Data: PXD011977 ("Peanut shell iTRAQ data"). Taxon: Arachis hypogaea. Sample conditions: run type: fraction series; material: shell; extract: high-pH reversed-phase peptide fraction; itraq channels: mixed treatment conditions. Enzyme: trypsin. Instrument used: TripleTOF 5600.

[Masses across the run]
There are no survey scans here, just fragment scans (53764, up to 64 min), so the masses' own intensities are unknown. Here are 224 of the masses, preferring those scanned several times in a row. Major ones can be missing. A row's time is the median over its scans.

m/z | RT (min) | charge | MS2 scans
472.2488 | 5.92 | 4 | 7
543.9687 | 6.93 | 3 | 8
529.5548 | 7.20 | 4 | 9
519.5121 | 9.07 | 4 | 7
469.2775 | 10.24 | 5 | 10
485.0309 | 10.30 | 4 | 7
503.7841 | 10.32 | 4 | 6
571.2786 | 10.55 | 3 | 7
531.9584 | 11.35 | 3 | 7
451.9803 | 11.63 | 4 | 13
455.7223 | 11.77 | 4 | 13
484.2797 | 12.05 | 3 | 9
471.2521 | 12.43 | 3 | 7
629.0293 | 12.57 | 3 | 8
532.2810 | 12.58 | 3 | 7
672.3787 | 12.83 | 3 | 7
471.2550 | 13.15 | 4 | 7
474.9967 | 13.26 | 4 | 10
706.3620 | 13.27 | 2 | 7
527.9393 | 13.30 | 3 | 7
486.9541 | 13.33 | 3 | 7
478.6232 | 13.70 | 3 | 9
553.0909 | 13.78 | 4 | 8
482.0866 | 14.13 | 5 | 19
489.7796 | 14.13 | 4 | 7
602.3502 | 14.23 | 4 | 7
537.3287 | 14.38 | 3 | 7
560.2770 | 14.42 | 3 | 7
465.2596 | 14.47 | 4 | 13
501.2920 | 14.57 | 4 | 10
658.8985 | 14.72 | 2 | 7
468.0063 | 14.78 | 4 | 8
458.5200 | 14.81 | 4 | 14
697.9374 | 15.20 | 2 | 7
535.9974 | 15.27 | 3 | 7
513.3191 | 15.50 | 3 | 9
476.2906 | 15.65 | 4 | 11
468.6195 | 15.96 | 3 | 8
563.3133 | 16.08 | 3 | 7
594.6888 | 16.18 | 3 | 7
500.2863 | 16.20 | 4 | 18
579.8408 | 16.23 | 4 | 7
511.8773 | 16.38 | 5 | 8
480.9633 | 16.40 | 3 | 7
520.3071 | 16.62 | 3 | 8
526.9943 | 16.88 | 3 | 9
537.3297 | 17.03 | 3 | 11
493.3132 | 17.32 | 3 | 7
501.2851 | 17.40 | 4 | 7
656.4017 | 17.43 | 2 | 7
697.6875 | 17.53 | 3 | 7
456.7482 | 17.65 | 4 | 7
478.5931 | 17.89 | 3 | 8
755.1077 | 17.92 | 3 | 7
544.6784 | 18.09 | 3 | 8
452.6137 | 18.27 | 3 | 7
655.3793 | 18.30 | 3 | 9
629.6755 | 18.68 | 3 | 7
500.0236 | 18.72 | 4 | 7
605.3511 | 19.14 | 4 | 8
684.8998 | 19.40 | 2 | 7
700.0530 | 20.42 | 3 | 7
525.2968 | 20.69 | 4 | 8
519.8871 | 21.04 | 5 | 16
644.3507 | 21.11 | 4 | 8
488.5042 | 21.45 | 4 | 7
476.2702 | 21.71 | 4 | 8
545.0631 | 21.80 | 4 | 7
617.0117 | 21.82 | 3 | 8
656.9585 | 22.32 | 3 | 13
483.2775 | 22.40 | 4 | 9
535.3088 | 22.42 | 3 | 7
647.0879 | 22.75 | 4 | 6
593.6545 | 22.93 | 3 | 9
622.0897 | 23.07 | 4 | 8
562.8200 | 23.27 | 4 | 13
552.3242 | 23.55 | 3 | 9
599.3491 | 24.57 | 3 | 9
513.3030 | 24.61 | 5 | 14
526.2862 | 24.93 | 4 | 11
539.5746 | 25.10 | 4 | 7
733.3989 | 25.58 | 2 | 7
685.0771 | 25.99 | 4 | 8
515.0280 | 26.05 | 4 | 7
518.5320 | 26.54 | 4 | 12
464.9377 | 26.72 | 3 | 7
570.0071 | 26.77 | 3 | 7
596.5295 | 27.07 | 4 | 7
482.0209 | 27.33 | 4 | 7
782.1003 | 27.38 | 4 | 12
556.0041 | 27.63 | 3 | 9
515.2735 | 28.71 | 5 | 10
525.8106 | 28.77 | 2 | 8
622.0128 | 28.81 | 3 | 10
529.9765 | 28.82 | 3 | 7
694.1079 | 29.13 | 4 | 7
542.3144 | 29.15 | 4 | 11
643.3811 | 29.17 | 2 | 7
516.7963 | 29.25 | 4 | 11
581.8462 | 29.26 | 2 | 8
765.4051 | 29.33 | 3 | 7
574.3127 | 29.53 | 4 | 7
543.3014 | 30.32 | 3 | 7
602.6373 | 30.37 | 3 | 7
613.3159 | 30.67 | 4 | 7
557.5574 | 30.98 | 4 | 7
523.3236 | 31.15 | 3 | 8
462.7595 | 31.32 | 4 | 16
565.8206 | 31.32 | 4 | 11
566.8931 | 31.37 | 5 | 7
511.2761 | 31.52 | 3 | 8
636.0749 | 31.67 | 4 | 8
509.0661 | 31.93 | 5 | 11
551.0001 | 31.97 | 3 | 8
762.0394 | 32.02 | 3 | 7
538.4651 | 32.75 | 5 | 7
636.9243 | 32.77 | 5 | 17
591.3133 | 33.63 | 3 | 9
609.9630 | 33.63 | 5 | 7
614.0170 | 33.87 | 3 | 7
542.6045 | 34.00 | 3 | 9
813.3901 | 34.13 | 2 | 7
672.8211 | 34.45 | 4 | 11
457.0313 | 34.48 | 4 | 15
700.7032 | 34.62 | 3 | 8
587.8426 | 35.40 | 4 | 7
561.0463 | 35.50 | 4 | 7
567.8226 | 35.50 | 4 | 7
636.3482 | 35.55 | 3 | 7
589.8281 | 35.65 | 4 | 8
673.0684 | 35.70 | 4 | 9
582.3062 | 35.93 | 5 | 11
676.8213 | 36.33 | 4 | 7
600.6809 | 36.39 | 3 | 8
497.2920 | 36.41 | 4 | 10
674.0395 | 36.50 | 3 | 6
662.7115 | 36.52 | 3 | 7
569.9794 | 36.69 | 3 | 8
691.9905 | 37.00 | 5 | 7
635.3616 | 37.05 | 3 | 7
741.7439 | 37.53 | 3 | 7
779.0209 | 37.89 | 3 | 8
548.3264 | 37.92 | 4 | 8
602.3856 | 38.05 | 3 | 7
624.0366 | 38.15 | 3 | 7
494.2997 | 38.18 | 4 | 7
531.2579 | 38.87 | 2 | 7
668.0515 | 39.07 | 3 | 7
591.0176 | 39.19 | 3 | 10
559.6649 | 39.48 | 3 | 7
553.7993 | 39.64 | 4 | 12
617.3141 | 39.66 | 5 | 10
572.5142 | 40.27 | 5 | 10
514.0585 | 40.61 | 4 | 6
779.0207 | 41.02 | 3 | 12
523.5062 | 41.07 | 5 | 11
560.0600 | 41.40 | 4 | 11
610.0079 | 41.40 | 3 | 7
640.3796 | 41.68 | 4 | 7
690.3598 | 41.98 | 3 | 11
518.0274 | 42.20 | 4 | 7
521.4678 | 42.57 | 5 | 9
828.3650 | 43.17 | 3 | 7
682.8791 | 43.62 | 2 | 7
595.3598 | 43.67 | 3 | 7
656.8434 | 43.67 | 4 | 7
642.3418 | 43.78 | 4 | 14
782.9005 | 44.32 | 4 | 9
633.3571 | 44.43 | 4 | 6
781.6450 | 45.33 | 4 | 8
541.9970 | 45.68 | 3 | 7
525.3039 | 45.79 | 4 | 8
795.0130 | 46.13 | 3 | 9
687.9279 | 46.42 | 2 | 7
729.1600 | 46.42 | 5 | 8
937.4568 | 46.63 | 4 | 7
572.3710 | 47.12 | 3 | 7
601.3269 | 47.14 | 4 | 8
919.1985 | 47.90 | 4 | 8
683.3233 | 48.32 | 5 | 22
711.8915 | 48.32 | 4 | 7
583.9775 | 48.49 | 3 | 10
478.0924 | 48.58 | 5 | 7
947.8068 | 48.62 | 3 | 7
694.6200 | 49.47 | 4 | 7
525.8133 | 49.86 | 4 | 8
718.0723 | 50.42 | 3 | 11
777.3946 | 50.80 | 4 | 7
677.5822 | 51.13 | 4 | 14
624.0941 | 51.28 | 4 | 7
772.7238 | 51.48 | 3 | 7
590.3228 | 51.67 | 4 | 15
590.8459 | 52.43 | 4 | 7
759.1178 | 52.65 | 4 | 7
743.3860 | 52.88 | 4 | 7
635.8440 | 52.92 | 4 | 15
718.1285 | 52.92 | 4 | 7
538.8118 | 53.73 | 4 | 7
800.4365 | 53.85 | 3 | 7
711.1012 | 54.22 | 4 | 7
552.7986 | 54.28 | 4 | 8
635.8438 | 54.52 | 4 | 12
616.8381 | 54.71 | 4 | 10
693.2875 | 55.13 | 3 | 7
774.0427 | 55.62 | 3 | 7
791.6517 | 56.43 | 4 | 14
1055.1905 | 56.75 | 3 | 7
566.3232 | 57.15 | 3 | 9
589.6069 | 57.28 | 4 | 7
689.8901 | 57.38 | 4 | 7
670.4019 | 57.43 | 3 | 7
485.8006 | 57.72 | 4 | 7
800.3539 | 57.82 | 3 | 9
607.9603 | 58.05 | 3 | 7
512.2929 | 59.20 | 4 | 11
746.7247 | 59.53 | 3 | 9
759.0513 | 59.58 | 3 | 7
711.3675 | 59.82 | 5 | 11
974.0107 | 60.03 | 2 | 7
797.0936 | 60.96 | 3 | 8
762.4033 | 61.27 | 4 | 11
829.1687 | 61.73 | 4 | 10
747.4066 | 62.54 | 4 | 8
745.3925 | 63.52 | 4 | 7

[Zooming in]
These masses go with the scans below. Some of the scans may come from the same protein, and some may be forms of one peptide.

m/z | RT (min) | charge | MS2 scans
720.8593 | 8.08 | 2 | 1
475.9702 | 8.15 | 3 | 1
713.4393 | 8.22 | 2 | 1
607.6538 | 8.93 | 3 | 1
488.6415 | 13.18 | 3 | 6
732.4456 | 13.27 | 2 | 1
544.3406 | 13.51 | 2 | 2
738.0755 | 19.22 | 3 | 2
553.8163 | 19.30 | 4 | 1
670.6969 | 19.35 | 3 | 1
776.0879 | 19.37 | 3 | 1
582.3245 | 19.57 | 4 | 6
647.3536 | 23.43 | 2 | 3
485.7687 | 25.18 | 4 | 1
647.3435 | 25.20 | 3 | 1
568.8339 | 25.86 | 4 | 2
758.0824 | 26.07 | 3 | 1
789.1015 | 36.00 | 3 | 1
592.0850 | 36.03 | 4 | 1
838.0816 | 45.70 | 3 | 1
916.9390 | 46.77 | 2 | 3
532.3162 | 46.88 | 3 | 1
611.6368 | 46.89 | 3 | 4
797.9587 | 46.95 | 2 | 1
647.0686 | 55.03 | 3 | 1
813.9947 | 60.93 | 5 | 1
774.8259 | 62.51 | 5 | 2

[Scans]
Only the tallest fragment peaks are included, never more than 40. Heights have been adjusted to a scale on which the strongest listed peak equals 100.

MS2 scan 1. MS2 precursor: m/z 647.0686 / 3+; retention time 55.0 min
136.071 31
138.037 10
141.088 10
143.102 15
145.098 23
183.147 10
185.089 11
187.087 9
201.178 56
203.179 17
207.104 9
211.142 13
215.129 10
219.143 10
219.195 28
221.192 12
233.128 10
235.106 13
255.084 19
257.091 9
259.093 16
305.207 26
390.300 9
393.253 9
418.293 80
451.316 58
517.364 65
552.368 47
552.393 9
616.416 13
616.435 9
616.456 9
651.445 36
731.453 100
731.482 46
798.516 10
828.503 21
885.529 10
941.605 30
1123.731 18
Labelled peaks:
451.316: y1
552.368: y2
651.445: y3
798.516: y4
885.529: y5
418.293: b1
517.364: b2
616.435: b3
731.453: b4
828.503: b5
941.605: b6
390.300: a1
183.147: PL-CO internal
211.142: PL internal
235.106: SF internal
Top candidate: [iTRAQ8plex]-LVVDPLLSFVTK[iTRAQ8plex]
Chance of being right: 99%
Source protein: Conserved oligomeric Golgi complex subunit 3 (Ahy_A01g001763, A0A445EPF7)

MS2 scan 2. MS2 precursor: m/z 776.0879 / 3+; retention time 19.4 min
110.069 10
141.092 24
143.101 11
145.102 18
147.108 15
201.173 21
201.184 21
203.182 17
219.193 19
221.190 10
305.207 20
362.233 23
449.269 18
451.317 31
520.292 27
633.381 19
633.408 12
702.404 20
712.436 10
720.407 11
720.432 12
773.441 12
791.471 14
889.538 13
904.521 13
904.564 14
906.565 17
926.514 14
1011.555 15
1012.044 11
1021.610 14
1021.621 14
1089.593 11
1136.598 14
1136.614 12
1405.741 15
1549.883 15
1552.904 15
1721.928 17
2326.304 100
Labelled peaks:
451.317: y1
906.565: y5
1021.610: y6
1136.614: y7
362.233: b1
449.269: b2
633.381: b4
720.407: b5
791.471: b6
889.538: y5-NH3
1405.741: y10-NH3
702.404: b5-H2O
773.441: b6-H2O
Top candidate: [iTRAQ8plex]-GSALSALQGTN[Deamidated]DEIGRK[iTRAQ8plex]
Chance of being right: 65%
Alternative assignments: [iTRAQ8plex]-GSALSALQGTNDEIGRK[iTRAQ8plex] picked at isotope +1, probability 15%; [iTRAQ8plex]-GSALSALQ[Deamidated]GTNDEIGRK[iTRAQ8plex], probability 10%
Source protein: Elongation factor Tu (Ahy_B06g080075, A0A444YGW9)

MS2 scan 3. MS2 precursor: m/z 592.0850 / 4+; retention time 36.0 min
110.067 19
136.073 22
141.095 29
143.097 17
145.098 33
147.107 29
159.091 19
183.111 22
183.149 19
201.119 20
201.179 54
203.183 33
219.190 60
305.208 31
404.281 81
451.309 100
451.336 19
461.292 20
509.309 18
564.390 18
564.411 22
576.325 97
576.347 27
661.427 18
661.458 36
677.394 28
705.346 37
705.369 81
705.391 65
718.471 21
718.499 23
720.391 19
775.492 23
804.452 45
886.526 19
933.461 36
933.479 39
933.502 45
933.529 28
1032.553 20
Labelled peaks:
564.411: y2
661.458: y3
718.471: y4
775.492: y5
404.281: b1
576.325: b3
705.369: b4
804.452: b5
933.479: b6
1032.553: b7
886.526: y6-NH3
Top candidate: [iTRAQ8plex]-VGDEVEVLGLM[Oxidation]QGGPLK[iTRAQ8plex]
Chance of being right: 99%
Source protein: Elongation factor Tu (Ahy_B06g080075, A0A444YGW9)

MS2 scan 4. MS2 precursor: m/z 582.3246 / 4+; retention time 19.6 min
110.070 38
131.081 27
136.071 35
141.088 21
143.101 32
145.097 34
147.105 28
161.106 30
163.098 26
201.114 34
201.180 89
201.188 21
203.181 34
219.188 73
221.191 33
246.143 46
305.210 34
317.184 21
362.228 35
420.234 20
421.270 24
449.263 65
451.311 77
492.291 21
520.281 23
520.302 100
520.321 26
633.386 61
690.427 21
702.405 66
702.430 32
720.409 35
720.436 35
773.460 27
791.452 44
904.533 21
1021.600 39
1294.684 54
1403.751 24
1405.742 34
Labelled peaks:
451.311: y1
1021.600: y6
362.228: b1
449.263: b2
520.302: b3
633.386: b4
720.409: b5
791.452: b6
904.533: b7
1403.751: y10-H2O
702.405: b5-H2O
773.460: b6-H2O
421.270: a2
305.210: intact tag
Top candidate: [iTRAQ8plex]-GSALSALQGTNDEIGRK[iTRAQ8plex] picked at isotope +1
Chance of being right: 45%
Alternative assignments: [iTRAQ8plex]-GSALSALQGTN[Deamidated]DEIGRK[iTRAQ8plex], probability 40%; other, probability 15%
The extra dalton could be deamidation or an isotope peak.
Source protein: Elongation factor Tu (Ahy_B06g080075, A0A444YGW9)

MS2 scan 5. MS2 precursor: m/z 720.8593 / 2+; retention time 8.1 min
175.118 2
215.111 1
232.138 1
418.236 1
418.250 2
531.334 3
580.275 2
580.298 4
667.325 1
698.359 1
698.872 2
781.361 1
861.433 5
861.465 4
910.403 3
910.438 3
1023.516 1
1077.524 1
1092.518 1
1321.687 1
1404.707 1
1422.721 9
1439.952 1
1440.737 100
Labelled peaks:
175.118: y1
580.275: y6
861.433: y9
580.298: b3
861.465: b6
Top candidate: [iTRAQ8plex]-MGSLPASGSSSR
Chance of being right: 55%
Alternative assignments: other, probability 45%
Source protein: DYW domain-containing protein (Ahy_B01g056829, A0A445AZP1), if the peptide is right

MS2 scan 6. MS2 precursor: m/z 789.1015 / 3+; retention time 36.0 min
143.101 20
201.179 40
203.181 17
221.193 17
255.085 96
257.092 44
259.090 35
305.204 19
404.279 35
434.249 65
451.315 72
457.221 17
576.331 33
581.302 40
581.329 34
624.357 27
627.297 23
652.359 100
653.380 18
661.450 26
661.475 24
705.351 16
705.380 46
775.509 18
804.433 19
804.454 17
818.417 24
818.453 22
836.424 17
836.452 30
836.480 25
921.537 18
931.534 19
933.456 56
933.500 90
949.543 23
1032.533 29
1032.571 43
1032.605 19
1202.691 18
The same neutral mass as scan 3, in a different charge state and at about the same time. Recurring here: scan 3's b1, b3, b4, b5, b6, b7, y3 and y5.
Labelled peaks:
451.315: y1
661.450: y3
775.509: y5
404.279: b1
576.331: b3
705.380: b4
804.433: b5
933.500: b6
1032.533: b7
Top candidate: [iTRAQ8plex]-VGDEVEVLGLM[Oxidation]QGGPLK[iTRAQ8plex]
Chance of being right: 99%
Source protein: Elongation factor Tu (Ahy_B06g080075, A0A444YGW9)

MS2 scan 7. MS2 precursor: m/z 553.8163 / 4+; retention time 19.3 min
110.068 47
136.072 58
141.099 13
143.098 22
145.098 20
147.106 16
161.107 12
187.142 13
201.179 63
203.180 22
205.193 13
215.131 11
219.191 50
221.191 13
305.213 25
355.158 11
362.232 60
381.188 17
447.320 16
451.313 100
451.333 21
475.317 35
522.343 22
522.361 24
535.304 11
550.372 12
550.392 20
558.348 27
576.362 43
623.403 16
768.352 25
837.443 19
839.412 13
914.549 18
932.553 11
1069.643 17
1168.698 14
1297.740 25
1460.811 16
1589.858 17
Labelled peaks:
451.313: y1
522.361: y2
623.403: y3
362.232: b1
475.317: b2
576.362: b3
1069.643: b8
1168.698: b9
1297.740: b10
1460.811: b11
1589.858: b12
558.348: b3-H2O
914.549: b7-H2O
447.320: a2
381.188: ATAH internal
305.213: intact tag
Top candidate: [iTRAQ8plex]-GITIATAHVEYETAK[iTRAQ8plex]
Chance of being right: 99%
Source protein: Elongation factor Tu (Ahy_B06g080075, A0A444YGW9)

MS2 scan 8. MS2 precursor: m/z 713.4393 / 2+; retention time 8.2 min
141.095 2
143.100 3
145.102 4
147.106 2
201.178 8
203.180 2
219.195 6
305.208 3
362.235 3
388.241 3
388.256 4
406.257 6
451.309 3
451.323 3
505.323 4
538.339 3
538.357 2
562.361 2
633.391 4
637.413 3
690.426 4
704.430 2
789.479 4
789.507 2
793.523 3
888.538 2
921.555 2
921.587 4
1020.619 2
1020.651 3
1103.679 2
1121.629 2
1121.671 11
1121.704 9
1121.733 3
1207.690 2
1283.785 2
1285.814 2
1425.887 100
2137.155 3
Labelled peaks:
451.323: y1
538.357: y2
637.413: y3
793.523: y5
921.555: y7
1020.651: y8
406.257: b1
505.323: b2
562.361: b3
633.391: b4
789.479: b6
888.538: b7
388.256: y5-H2O++
704.430: precursor-H2O++
1425.887: precursor
Top candidate: [iTRAQ8plex]-TVGAGVVSK[iTRAQ8plex]
Chance of being right: 99%
Source protein: Elongation factor Tu (Ahy_B06g080075, A0A444YGW9)

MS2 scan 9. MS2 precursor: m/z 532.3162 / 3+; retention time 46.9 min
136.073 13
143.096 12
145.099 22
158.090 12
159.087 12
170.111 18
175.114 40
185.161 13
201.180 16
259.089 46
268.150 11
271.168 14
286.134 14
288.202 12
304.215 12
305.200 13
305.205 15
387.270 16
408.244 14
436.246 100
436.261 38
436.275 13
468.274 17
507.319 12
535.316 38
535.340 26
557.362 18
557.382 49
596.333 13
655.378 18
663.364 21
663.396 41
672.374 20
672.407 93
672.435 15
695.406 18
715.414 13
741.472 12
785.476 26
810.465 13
Labelled peaks:
288.202: y2
387.270: y3
557.382: y5
672.407: y6
785.476: y7
436.246: b1
535.316: b2
158.090: y1-NH3
655.378: y6-NH3
507.319: a2
Top candidate: [iTRAQ8plex]-MVQFLN[Deamidated]GIVLR
Chance of being right: 99%
Source protein: Phosphoglycerate mutase-like protein (Ahy_A06g029509, A0A445CTK4)

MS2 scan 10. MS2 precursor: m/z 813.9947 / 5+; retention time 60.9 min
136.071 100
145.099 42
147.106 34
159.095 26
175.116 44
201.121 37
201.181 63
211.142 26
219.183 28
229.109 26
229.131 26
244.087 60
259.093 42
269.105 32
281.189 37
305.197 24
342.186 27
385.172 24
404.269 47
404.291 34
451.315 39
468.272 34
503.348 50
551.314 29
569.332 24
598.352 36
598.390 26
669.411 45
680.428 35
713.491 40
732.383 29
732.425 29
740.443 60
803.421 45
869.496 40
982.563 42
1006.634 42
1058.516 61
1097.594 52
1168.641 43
Labelled peaks:
451.315: y1
680.428: y4
468.272: b1
569.332: b2
732.383: b3
803.421: b4
551.314: b2-H2O
1058.516: b7-H2O
Top candidate: [iTRAQ8plex]-YTYAGESLQASVQDLADQVYDYAYMHVSAAK[iTRAQ8plex]
Chance of being right: 60%
Alternative assignments: other, probability 40%
Source protein: Pectinesterase inhibitor domain-containing protein (Ahy_B03g063663, A0A444ZXQ1), if the peptide is right

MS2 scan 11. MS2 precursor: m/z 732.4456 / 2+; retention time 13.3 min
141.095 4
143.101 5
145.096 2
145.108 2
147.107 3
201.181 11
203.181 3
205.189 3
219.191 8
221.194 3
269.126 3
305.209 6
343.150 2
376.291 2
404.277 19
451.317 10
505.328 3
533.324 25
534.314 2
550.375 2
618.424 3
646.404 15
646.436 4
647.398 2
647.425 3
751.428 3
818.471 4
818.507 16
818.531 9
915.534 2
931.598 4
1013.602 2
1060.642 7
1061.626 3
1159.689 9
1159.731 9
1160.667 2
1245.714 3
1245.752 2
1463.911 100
Labelled peaks:
451.317: y1
818.507: y5
931.598: y6
1060.642: y7
404.277: b1
533.324: b2
646.404: b3
1013.602: b7
647.398: y3-NH3
376.291: a1
505.328: a2
618.424: a3
1463.911: precursor
269.126: PGN internal
Top candidate: [iTRAQ8plex]-VELPGNVK[iTRAQ8plex]
Chance of being right: 98%
Source protein: Elongation factor Tu (Ahy_B06g080075, A0A444YGW9)

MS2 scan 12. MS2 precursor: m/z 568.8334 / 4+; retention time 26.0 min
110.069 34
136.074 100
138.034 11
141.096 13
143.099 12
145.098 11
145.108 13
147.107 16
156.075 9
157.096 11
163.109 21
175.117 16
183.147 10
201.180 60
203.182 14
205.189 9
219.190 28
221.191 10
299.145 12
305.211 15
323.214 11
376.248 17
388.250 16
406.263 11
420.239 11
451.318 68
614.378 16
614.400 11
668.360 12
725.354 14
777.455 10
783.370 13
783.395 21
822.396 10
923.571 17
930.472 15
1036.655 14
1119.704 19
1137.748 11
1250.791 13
Labelled peaks:
156.075: y1
725.354: y6
822.396: y7
923.571: b3
1036.655: b4
1250.791: b6
1119.704: b5-H2O
110.069: Imm-H
305.211: intact tag
Top candidate: [iTRAQ8plex]-K[iTRAQ8plex]GELTIISPPLEETH
Chance of being right: 90%
Source protein: Cupin type-1 domain-containing protein (Ahy_B02g060147, A0A445AI08)

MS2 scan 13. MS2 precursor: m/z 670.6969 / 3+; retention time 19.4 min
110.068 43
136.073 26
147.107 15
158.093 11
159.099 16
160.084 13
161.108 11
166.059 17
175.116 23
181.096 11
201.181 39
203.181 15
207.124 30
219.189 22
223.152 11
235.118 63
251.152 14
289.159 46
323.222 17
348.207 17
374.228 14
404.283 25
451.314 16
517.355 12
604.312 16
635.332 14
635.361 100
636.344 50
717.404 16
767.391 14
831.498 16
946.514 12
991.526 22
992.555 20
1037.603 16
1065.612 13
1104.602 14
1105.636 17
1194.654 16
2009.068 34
Labelled peaks:
175.116: y1
289.159: y3
604.312: y6
717.404: y7
404.283: b1
517.355: b2
831.498: b5
1065.612: b7
1194.654: b8
158.093: y1-NH3
Top candidate: [iTRAQ8plex]-VIEQGPHEVLLSN[Deamidated]GGR
Chance of being right: 98%
Source protein: ABC transporter B family member (Ahy_A07g032811, A0A445C7V5)

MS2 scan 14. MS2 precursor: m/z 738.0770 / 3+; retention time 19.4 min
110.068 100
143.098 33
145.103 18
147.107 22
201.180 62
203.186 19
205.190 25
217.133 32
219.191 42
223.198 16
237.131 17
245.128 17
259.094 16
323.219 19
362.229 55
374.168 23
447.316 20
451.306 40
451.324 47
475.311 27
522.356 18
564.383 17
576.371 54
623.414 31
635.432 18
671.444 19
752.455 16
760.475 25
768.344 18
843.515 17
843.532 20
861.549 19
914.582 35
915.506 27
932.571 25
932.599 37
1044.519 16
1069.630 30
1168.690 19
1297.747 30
The same neutral mass as scan 7, at another charge and at about the same time. Recurring here: scan 7's b2, b3, b8, b9, b10, y1, y2 and y3.
Labelled peaks:
451.324: y1
522.356: y2
623.414: y3
752.455: y4
915.506: y5
362.229: b1
475.311: b2
576.371: b3
760.475: b5
861.549: b6
932.571: b7
1069.630: b8
1168.690: b9
1297.747: b10
671.444: b4-H2O
843.532: b6-H2O
447.316: a2
Top candidate: [iTRAQ8plex]-GITIATAHVEYETAK[iTRAQ8plex]
Chance of being right: 99%
Source protein: Elongation factor Tu (Ahy_B06g080075, A0A444YGW9)

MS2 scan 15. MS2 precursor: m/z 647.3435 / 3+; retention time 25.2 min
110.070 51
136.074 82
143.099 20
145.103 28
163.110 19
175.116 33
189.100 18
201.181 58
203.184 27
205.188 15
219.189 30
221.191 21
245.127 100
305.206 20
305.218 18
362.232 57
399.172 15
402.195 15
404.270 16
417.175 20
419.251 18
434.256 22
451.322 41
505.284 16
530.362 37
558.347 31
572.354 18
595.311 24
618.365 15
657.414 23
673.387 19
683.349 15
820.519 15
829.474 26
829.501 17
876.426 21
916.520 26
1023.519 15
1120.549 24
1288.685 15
Labelled peaks:
175.116: y1
876.426: y8
1023.519: y9
1120.549: y10
362.232: b1
558.347: b3
657.414: b4
245.127: y2-NH3
530.362: a3
399.172: FGHG internal
110.070: Imm-H
136.074: Imm-Y
Top candidate: [iTRAQ8plex]-GPVVYPFGHGLSYSR
Chance of being right: 99%
Source protein: Fibronectin type III-like domain-containing protein (Ahy_B04g070162, A0A444ZFA5)

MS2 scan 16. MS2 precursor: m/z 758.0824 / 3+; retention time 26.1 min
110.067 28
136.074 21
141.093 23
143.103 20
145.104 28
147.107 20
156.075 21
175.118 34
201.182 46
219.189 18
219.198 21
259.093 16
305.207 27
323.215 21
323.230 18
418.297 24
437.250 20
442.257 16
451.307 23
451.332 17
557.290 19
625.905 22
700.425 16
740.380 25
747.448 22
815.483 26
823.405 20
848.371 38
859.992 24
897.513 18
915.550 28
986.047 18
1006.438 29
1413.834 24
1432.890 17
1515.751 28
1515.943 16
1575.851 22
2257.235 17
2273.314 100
Labelled peaks:
156.075: y1
625.905: b6++
1432.890: b8-H2O
Top candidate: [iTRAQ8plex]-K[iTRAQ8plex]GELTIISPPLEETH
Chance of being right: 60%
Alternative assignments: [iTRAQ8plex]-IVIRERDFMQITGAYR, probability 10%; other, probability 30%
The fragments do not clearly separate these candidates.
Source protein: Cupin type-1 domain-containing protein (Ahy_B02g060147, A0A445AI08), if the peptide is right

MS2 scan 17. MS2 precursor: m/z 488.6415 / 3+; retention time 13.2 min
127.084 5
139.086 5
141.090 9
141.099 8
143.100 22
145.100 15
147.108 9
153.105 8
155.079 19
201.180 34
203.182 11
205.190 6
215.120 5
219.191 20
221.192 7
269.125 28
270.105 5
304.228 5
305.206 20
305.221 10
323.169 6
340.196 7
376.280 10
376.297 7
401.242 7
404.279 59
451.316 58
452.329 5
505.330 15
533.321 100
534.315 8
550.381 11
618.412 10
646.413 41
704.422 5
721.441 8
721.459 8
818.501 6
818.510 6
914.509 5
Same neutral mass as scan 11, in a different charge state and at about the same time. Recurring here: scan 11's b1, b2, b3, y1 and y5.
Labelled peaks:
451.316: y1
550.381: y2
721.459: y4
818.501: y5
404.279: b1
533.321: b2
646.413: b3
914.509: b6
704.422: y4-NH3
401.242: y5-NH3++
376.280: a1
505.330: a2
618.412: a3
155.079: PG internal
269.125: PGN internal
Top candidate: [iTRAQ8plex]-VELPGNVK[iTRAQ8plex]
Chance of being right: 99%
Source protein: Elongation factor Tu (Ahy_B06g080075, A0A444YGW9)

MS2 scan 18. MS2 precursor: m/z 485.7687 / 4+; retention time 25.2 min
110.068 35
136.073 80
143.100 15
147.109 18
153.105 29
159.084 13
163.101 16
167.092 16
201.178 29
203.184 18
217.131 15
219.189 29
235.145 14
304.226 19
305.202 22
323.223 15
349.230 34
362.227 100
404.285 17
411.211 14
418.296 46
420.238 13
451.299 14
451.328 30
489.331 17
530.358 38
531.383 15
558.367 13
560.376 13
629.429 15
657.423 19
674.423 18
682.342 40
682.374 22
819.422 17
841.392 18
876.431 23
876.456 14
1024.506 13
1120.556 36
Same neutral mass as scan 15, in a different charge state and at about the same time. Shared peaks include scan 15's b4, y8 and y10.
Labelled peaks:
682.342: y6
819.422: y7
876.431: y8
1120.556: y10
657.423: b4
530.358: a3
629.429: a4
Top candidate: [iTRAQ8plex]-GPVVYPFGHGLSYSR
Chance of being right: 90%
Source protein: Fibronectin type III-like domain-containing protein (Ahy_B04g070162, A0A444ZFA5)

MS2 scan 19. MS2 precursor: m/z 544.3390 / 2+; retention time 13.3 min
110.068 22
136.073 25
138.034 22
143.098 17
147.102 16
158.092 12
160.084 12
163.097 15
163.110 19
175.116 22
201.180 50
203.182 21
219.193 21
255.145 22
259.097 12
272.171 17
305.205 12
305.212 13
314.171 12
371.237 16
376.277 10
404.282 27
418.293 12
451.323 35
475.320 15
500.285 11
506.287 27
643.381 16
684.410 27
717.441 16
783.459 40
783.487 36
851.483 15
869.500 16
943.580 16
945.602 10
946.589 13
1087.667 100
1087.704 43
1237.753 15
Labelled peaks:
175.116: y1
272.171: y2
371.237: y3
500.285: y4
684.410: y6
404.282: b1
475.320: b2
717.441: b4
158.092: y1-NH3
255.145: y2-NH3
314.171: AIE internal
305.212: intact tag
Top candidate: [iTRAQ8plex]-VAIEVPR
Chance of being right: 99%
Source protein: UDP-glycosyltransferases domain-containing protein (Ahy_A10g050770, A0A445BAG5)

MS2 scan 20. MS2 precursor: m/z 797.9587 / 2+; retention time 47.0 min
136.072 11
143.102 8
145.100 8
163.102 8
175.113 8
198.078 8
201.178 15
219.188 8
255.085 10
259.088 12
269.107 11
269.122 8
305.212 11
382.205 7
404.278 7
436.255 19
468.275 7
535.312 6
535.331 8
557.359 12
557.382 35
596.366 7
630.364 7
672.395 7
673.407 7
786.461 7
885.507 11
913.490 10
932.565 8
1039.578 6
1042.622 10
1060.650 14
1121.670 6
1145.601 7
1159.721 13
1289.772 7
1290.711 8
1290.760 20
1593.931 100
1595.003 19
Same neutral mass as scan 9, in a different charge state and at about the same time. The peaks in common include that scan's b1, y5 and y6.
Labelled peaks:
557.382: y5
672.395: y6
932.565: y8
436.255: b1
535.331: b2
1290.711: b9-NH3
Top candidate: [iTRAQ8plex]-MVQFLN[Deamidated]GIVLR
Chance of being right: 98%
Source protein: Phosphoglycerate mutase-like protein (Ahy_A06g029509, A0A445CTK4)

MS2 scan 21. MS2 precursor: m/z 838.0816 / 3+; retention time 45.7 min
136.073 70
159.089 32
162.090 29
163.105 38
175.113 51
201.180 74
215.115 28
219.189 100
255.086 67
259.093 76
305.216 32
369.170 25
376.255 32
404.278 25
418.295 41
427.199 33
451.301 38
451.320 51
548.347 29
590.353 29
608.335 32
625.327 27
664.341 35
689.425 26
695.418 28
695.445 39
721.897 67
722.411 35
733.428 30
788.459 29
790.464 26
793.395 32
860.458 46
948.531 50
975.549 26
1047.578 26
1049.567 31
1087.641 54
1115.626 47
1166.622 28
Labelled peaks:
664.341: y5
860.458: y7
418.295: b1
793.395: b4
Top candidate: [iTRAQ8plex]-LMEDVTVN[Deamidated]ETGASPVFDLNR
Chance of being right: 35%
Alternative assignments: [iTRAQ8plex]-LMEDVTVNETGASPVFDLNR picked at isotope +1, probability 25%; other, probability 40%
The extra dalton could be deamidation or an isotope peak.
Source protein: UDP-glycosyltransferases domain-containing protein (Ahy_A10g050770, A0A445BAG5), if the peptide is right

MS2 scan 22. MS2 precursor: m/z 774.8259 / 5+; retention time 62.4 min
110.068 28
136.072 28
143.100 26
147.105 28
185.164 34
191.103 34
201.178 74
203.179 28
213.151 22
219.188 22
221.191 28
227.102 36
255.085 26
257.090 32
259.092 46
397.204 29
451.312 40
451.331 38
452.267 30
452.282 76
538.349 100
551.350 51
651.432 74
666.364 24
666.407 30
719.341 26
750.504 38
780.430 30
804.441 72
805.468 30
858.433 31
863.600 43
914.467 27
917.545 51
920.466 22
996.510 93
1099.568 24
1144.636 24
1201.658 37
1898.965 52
Labelled peaks:
451.312: y1
538.349: y2
651.432: y3
750.504: y4
863.600: y5
452.282: b1
551.350: b2
666.364: b3
780.430: b4
996.510: b6
914.467: b14++
1898.965: b15
227.102: PE internal
Top candidate: [iTRAQ8plex]-FVDNTDPAGIDHQIAQLGPELASTLVIVISK[iTRAQ8plex]
Chance of being right: 90%
Source protein: Glucose-6-phosphate isomerase (Ahy_A08g038524, A0A445BTQ1)

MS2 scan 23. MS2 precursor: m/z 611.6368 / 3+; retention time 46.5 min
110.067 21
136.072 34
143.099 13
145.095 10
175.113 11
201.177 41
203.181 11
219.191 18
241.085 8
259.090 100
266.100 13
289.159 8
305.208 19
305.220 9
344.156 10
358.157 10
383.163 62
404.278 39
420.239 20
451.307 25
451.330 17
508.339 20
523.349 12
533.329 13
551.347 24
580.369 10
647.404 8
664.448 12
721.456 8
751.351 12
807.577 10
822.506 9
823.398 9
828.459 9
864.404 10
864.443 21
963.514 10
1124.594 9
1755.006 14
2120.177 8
Labelled peaks:
823.398: y7
404.278: b1
551.347: b2
721.456: b4
1124.594: b7
533.329: b2-H2O
523.349: a2
Top candidate: [iTRAQ8plex]-VFLGEC[Carbamidomethyl]NVDELYA
Chance of being right: 90%
Source protein: Glucose-6-phosphate isomerase (Ahy_A08g038524, A0A445BTQ1)

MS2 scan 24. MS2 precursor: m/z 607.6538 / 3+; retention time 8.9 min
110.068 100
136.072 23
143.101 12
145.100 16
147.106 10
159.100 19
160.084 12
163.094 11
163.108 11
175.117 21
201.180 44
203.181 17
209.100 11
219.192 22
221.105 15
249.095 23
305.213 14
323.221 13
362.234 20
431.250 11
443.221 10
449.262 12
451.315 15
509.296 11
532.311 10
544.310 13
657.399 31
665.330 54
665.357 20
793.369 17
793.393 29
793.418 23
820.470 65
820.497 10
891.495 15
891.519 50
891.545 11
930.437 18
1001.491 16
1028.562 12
Labelled peaks:
175.117: y1
544.310: y4
657.399: y5
820.470: y6
891.495: y7
1028.562: y8
362.234: b1
449.262: b2
665.330: b4
793.393: b5
930.437: b6
1001.491: b7
431.250: b2-H2O
532.311: b3-H2O
209.100: HA internal
110.068: Imm-H
136.072: Imm-Y
305.213: intact tag
Top candidate: [iTRAQ8plex]-GSTDQHAYIQQLR
Chance of being right: 99%
Source protein: Glucose-6-phosphate isomerase (Ahy_A08g038524, A0A445BTQ1)

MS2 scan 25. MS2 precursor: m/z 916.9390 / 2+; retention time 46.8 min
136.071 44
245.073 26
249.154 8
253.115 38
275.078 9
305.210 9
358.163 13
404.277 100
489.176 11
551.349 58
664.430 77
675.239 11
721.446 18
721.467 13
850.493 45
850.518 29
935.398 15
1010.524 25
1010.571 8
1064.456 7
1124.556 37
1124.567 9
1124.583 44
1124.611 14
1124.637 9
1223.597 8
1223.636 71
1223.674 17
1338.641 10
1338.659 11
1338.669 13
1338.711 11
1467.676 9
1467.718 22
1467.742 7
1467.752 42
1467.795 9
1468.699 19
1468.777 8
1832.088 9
The same neutral mass as scan 23, at another charge and at about the same time. Recurring here: scan 23's b1, b2 and b4.
Labelled peaks:
253.115: y2
404.277: b1
551.349: b2
664.430: b3
721.446: b4
850.493: b5
1010.524: b6
1124.567: b7
1223.636: b8
1338.669: b9
1467.718: b10
275.078: C[Carbamidomethyl]N internal
489.176: C[Carbamidomethyl]NVD internal
305.210: intact tag
Top candidate: [iTRAQ8plex]-VFLGEC[Carbamidomethyl]NVDELYA
Chance of being right: 99%
Source protein: Glucose-6-phosphate isomerase (Ahy_A08g038524, A0A445BTQ1)

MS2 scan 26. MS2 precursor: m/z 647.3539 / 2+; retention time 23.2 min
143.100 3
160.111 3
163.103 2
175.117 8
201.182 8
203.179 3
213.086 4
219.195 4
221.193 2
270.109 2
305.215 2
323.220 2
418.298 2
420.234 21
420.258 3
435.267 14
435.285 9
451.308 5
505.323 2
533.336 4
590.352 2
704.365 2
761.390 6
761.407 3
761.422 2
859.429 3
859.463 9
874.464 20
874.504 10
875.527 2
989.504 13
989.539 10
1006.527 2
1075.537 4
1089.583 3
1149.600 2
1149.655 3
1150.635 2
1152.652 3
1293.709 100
Labelled peaks:
175.117: y1
435.267: y3
704.365: y6
761.390: y7
874.464: y8
420.234: b1
590.352: b3
859.463: b6
1006.527: b7
505.323: a2
Top candidate: [iTRAQ8plex]-DIGGPDFLR
Chance of being right: 99%
Source protein: Stress-response A/B barrel domain-containing protein (Ahy_A03g017002, A0A445E527)

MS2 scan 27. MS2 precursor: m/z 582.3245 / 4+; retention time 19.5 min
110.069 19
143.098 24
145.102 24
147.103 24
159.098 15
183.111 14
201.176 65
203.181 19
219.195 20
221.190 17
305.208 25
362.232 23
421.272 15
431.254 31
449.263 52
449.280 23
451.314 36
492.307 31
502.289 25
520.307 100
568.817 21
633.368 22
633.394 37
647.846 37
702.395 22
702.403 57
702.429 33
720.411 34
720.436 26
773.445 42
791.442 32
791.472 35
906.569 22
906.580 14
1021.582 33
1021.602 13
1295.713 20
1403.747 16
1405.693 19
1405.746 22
Labelled peaks:
451.314: y1
906.569: y5
1021.602: y6
568.817: y7++
647.846: y9++
362.232: b1
449.263: b2
520.307: b3
633.394: b4
720.411: b5
791.442: b6
1405.746: y10-NH3
431.254: b2-H2O
502.289: b3-H2O
702.403: b5-H2O
773.445: b6-H2O
421.272: a2
492.307: a3
Top candidate: [iTRAQ8plex]-GSALSALQGTN[Deamidated]DEIGRK[iTRAQ8plex]
Chance of being right: 95%
Source protein: Elongation factor Tu (Ahy_B06g080075, A0A444YGW9)

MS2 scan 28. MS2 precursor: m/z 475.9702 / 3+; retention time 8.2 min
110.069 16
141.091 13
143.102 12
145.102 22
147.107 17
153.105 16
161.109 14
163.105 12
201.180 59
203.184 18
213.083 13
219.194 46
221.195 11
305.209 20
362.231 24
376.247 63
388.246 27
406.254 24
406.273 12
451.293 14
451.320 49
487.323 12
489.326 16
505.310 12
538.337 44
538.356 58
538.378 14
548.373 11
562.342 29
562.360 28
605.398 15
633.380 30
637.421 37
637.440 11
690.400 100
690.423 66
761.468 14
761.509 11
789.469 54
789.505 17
The same neutral mass as scan 8, at another charge and at about the same time. Shared peaks include that scan's b1, b4, b6, y1, y2 and y3.
Labelled peaks:
451.320: y1
538.356: y2
637.421: y3
406.254: b1
562.342: b3
633.380: b4
690.400: b5
789.469: b6
388.246: y5-H2O++
487.323: b2-H2O
305.209: intact tag
Top candidate: [iTRAQ8plex]-TVGAGVVSK[iTRAQ8plex]
Chance of being right: 99%
Source protein: Elongation factor Tu (Ahy_B06g080075, A0A444YGW9)

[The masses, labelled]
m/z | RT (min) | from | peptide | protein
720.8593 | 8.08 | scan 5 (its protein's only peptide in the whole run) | [iTRAQ8plex]-MGSLPASGSSSR (uncertain) | DYW domain-containing protein (A0A445AZP1), if the peptide is right (rests on one peptide)
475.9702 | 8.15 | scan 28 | [iTRAQ8plex]-TVGAGVVSK[iTRAQ8plex] | Elongation factor Tu (A0A444YGW9)
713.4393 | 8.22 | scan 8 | [iTRAQ8plex]-TVGAGVVSK[iTRAQ8plex] | Elongation factor Tu (A0A444YGW9)
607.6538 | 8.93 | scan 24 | [iTRAQ8plex]-GSTDQHAYIQQLR | Glucose-6-phosphate isomerase (A0A445BTQ1)
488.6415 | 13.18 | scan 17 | [iTRAQ8plex]-VELPGNVK[iTRAQ8plex] | Elongation factor Tu (A0A444YGW9)
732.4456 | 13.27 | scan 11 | [iTRAQ8plex]-VELPGNVK[iTRAQ8plex] | Elongation factor Tu (A0A444YGW9)
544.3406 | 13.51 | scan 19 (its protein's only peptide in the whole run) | [iTRAQ8plex]-VAIEVPR | UDP-glycosyltransferases domain-containing protein (A0A445BAG5) (rests on one peptide)
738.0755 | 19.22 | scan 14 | [iTRAQ8plex]-GITIATAHVEYETAK[iTRAQ8plex] | Elongation factor Tu (A0A444YGW9)
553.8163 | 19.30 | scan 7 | [iTRAQ8plex]-GITIATAHVEYETAK[iTRAQ8plex] | Elongation factor Tu (A0A444YGW9)
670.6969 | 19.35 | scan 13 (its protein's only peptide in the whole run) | [iTRAQ8plex]-VIEQGPHEVLLSN[Deamidated]GGR | ABC transporter B family member (A0A445C7V5) (rests on one peptide)
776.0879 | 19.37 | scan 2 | [iTRAQ8plex]-GSALSALQGTN[Deamidated]DEIGRK[iTRAQ8plex] (modification uncertain) | Elongation factor Tu (A0A444YGW9)
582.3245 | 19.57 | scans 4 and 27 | [iTRAQ8plex]-GSALSALQGTN[Deamidated]DEIGRK[iTRAQ8plex] | Elongation factor Tu (A0A444YGW9)
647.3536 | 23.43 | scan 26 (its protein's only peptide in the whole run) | [iTRAQ8plex]-DIGGPDFLR | Stress-response A/B barrel domain-containing protein (A0A445E527) (rests on one peptide)
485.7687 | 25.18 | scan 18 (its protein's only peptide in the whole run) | [iTRAQ8plex]-GPVVYPFGHGLSYSR | Fibronectin type III-like domain-containing protein (A0A444ZFA5) (rests on one peptide)
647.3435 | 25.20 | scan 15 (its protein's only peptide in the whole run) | [iTRAQ8plex]-GPVVYPFGHGLSYSR | Fibronectin type III-like domain-containing protein (A0A444ZFA5) (rests on one peptide)
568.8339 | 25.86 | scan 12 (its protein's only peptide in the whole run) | [iTRAQ8plex]-K[iTRAQ8plex]GELTIISPPLEETH | Cupin type-1 domain-containing protein (A0A445AI08) (rests on one peptide)
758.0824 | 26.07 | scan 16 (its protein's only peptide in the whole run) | [iTRAQ8plex]-K[iTRAQ8plex]GELTIISPPLEETH (uncertain) | Cupin type-1 domain-containing protein (A0A445AI08), if the peptide is right (rests on one peptide)
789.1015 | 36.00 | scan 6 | [iTRAQ8plex]-VGDEVEVLGLM[Oxidation]QGGPLK[iTRAQ8plex] | Elongation factor Tu (A0A444YGW9)
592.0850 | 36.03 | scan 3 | [iTRAQ8plex]-VGDEVEVLGLM[Oxidation]QGGPLK[iTRAQ8plex] | Elongation factor Tu (A0A444YGW9)
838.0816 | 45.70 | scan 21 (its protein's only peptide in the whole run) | [iTRAQ8plex]-LMEDVTVN[Deamidated]ETGASPVFDLNR (only a guess) | UDP-glycosyltransferases domain-containing protein (A0A445BAG5), if the peptide is right (rests on one peptide)
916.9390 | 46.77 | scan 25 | [iTRAQ8plex]-VFLGEC[Carbamidomethyl]NVDELYA | Glucose-6-phosphate isomerase (A0A445BTQ1)
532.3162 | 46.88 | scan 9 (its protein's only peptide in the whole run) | [iTRAQ8plex]-MVQFLN[Deamidated]GIVLR | Phosphoglycerate mutase-like protein (A0A445CTK4) (rests on one peptide)
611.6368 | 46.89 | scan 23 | [iTRAQ8plex]-VFLGEC[Carbamidomethyl]NVDELYA | Glucose-6-phosphate isomerase (A0A445BTQ1)
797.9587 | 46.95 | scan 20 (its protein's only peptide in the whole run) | [iTRAQ8plex]-MVQFLN[Deamidated]GIVLR | Phosphoglycerate mutase-like protein (A0A445CTK4) (rests on one peptide)
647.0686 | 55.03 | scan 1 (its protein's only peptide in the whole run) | [iTRAQ8plex]-LVVDPLLSFVTK[iTRAQ8plex] | Conserved oligomeric Golgi complex subunit 3 (A0A445EPF7) (rests on one peptide)
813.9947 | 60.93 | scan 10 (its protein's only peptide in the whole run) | [iTRAQ8plex]-YTYAGESLQASVQDLADQVYDYAYMHVSAAK[iTRAQ8plex] (uncertain) | Pectinesterase inhibitor domain-containing protein (A0A444ZXQ1), if the peptide is right (rests on one peptide)
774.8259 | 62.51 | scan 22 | [iTRAQ8plex]-FVDNTDPAGIDHQIAQLGPELASTLVIVISK[iTRAQ8plex] | Glucose-6-phosphate isomerase (A0A445BTQ1)

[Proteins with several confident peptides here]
- Scans 2, 3, 4, 6, 7, 8, 11, 14, 17, 27 and 28: 5 peptides of Elongation factor Tu (Ahy_B06g080075, A0A444YGW9). These scans cover residues 116-130, 229-245, 297-313, 402-409 and 443-451 of its 454 residues.
- Scans 22, 23, 24 and 25: 3 peptides of Glucose-6-phosphate isomerase (Ahy_A08g038524, A0A445BTQ1). These scans cover residues 765-795, 964-976 and 1149-1161 of its 1161 residues.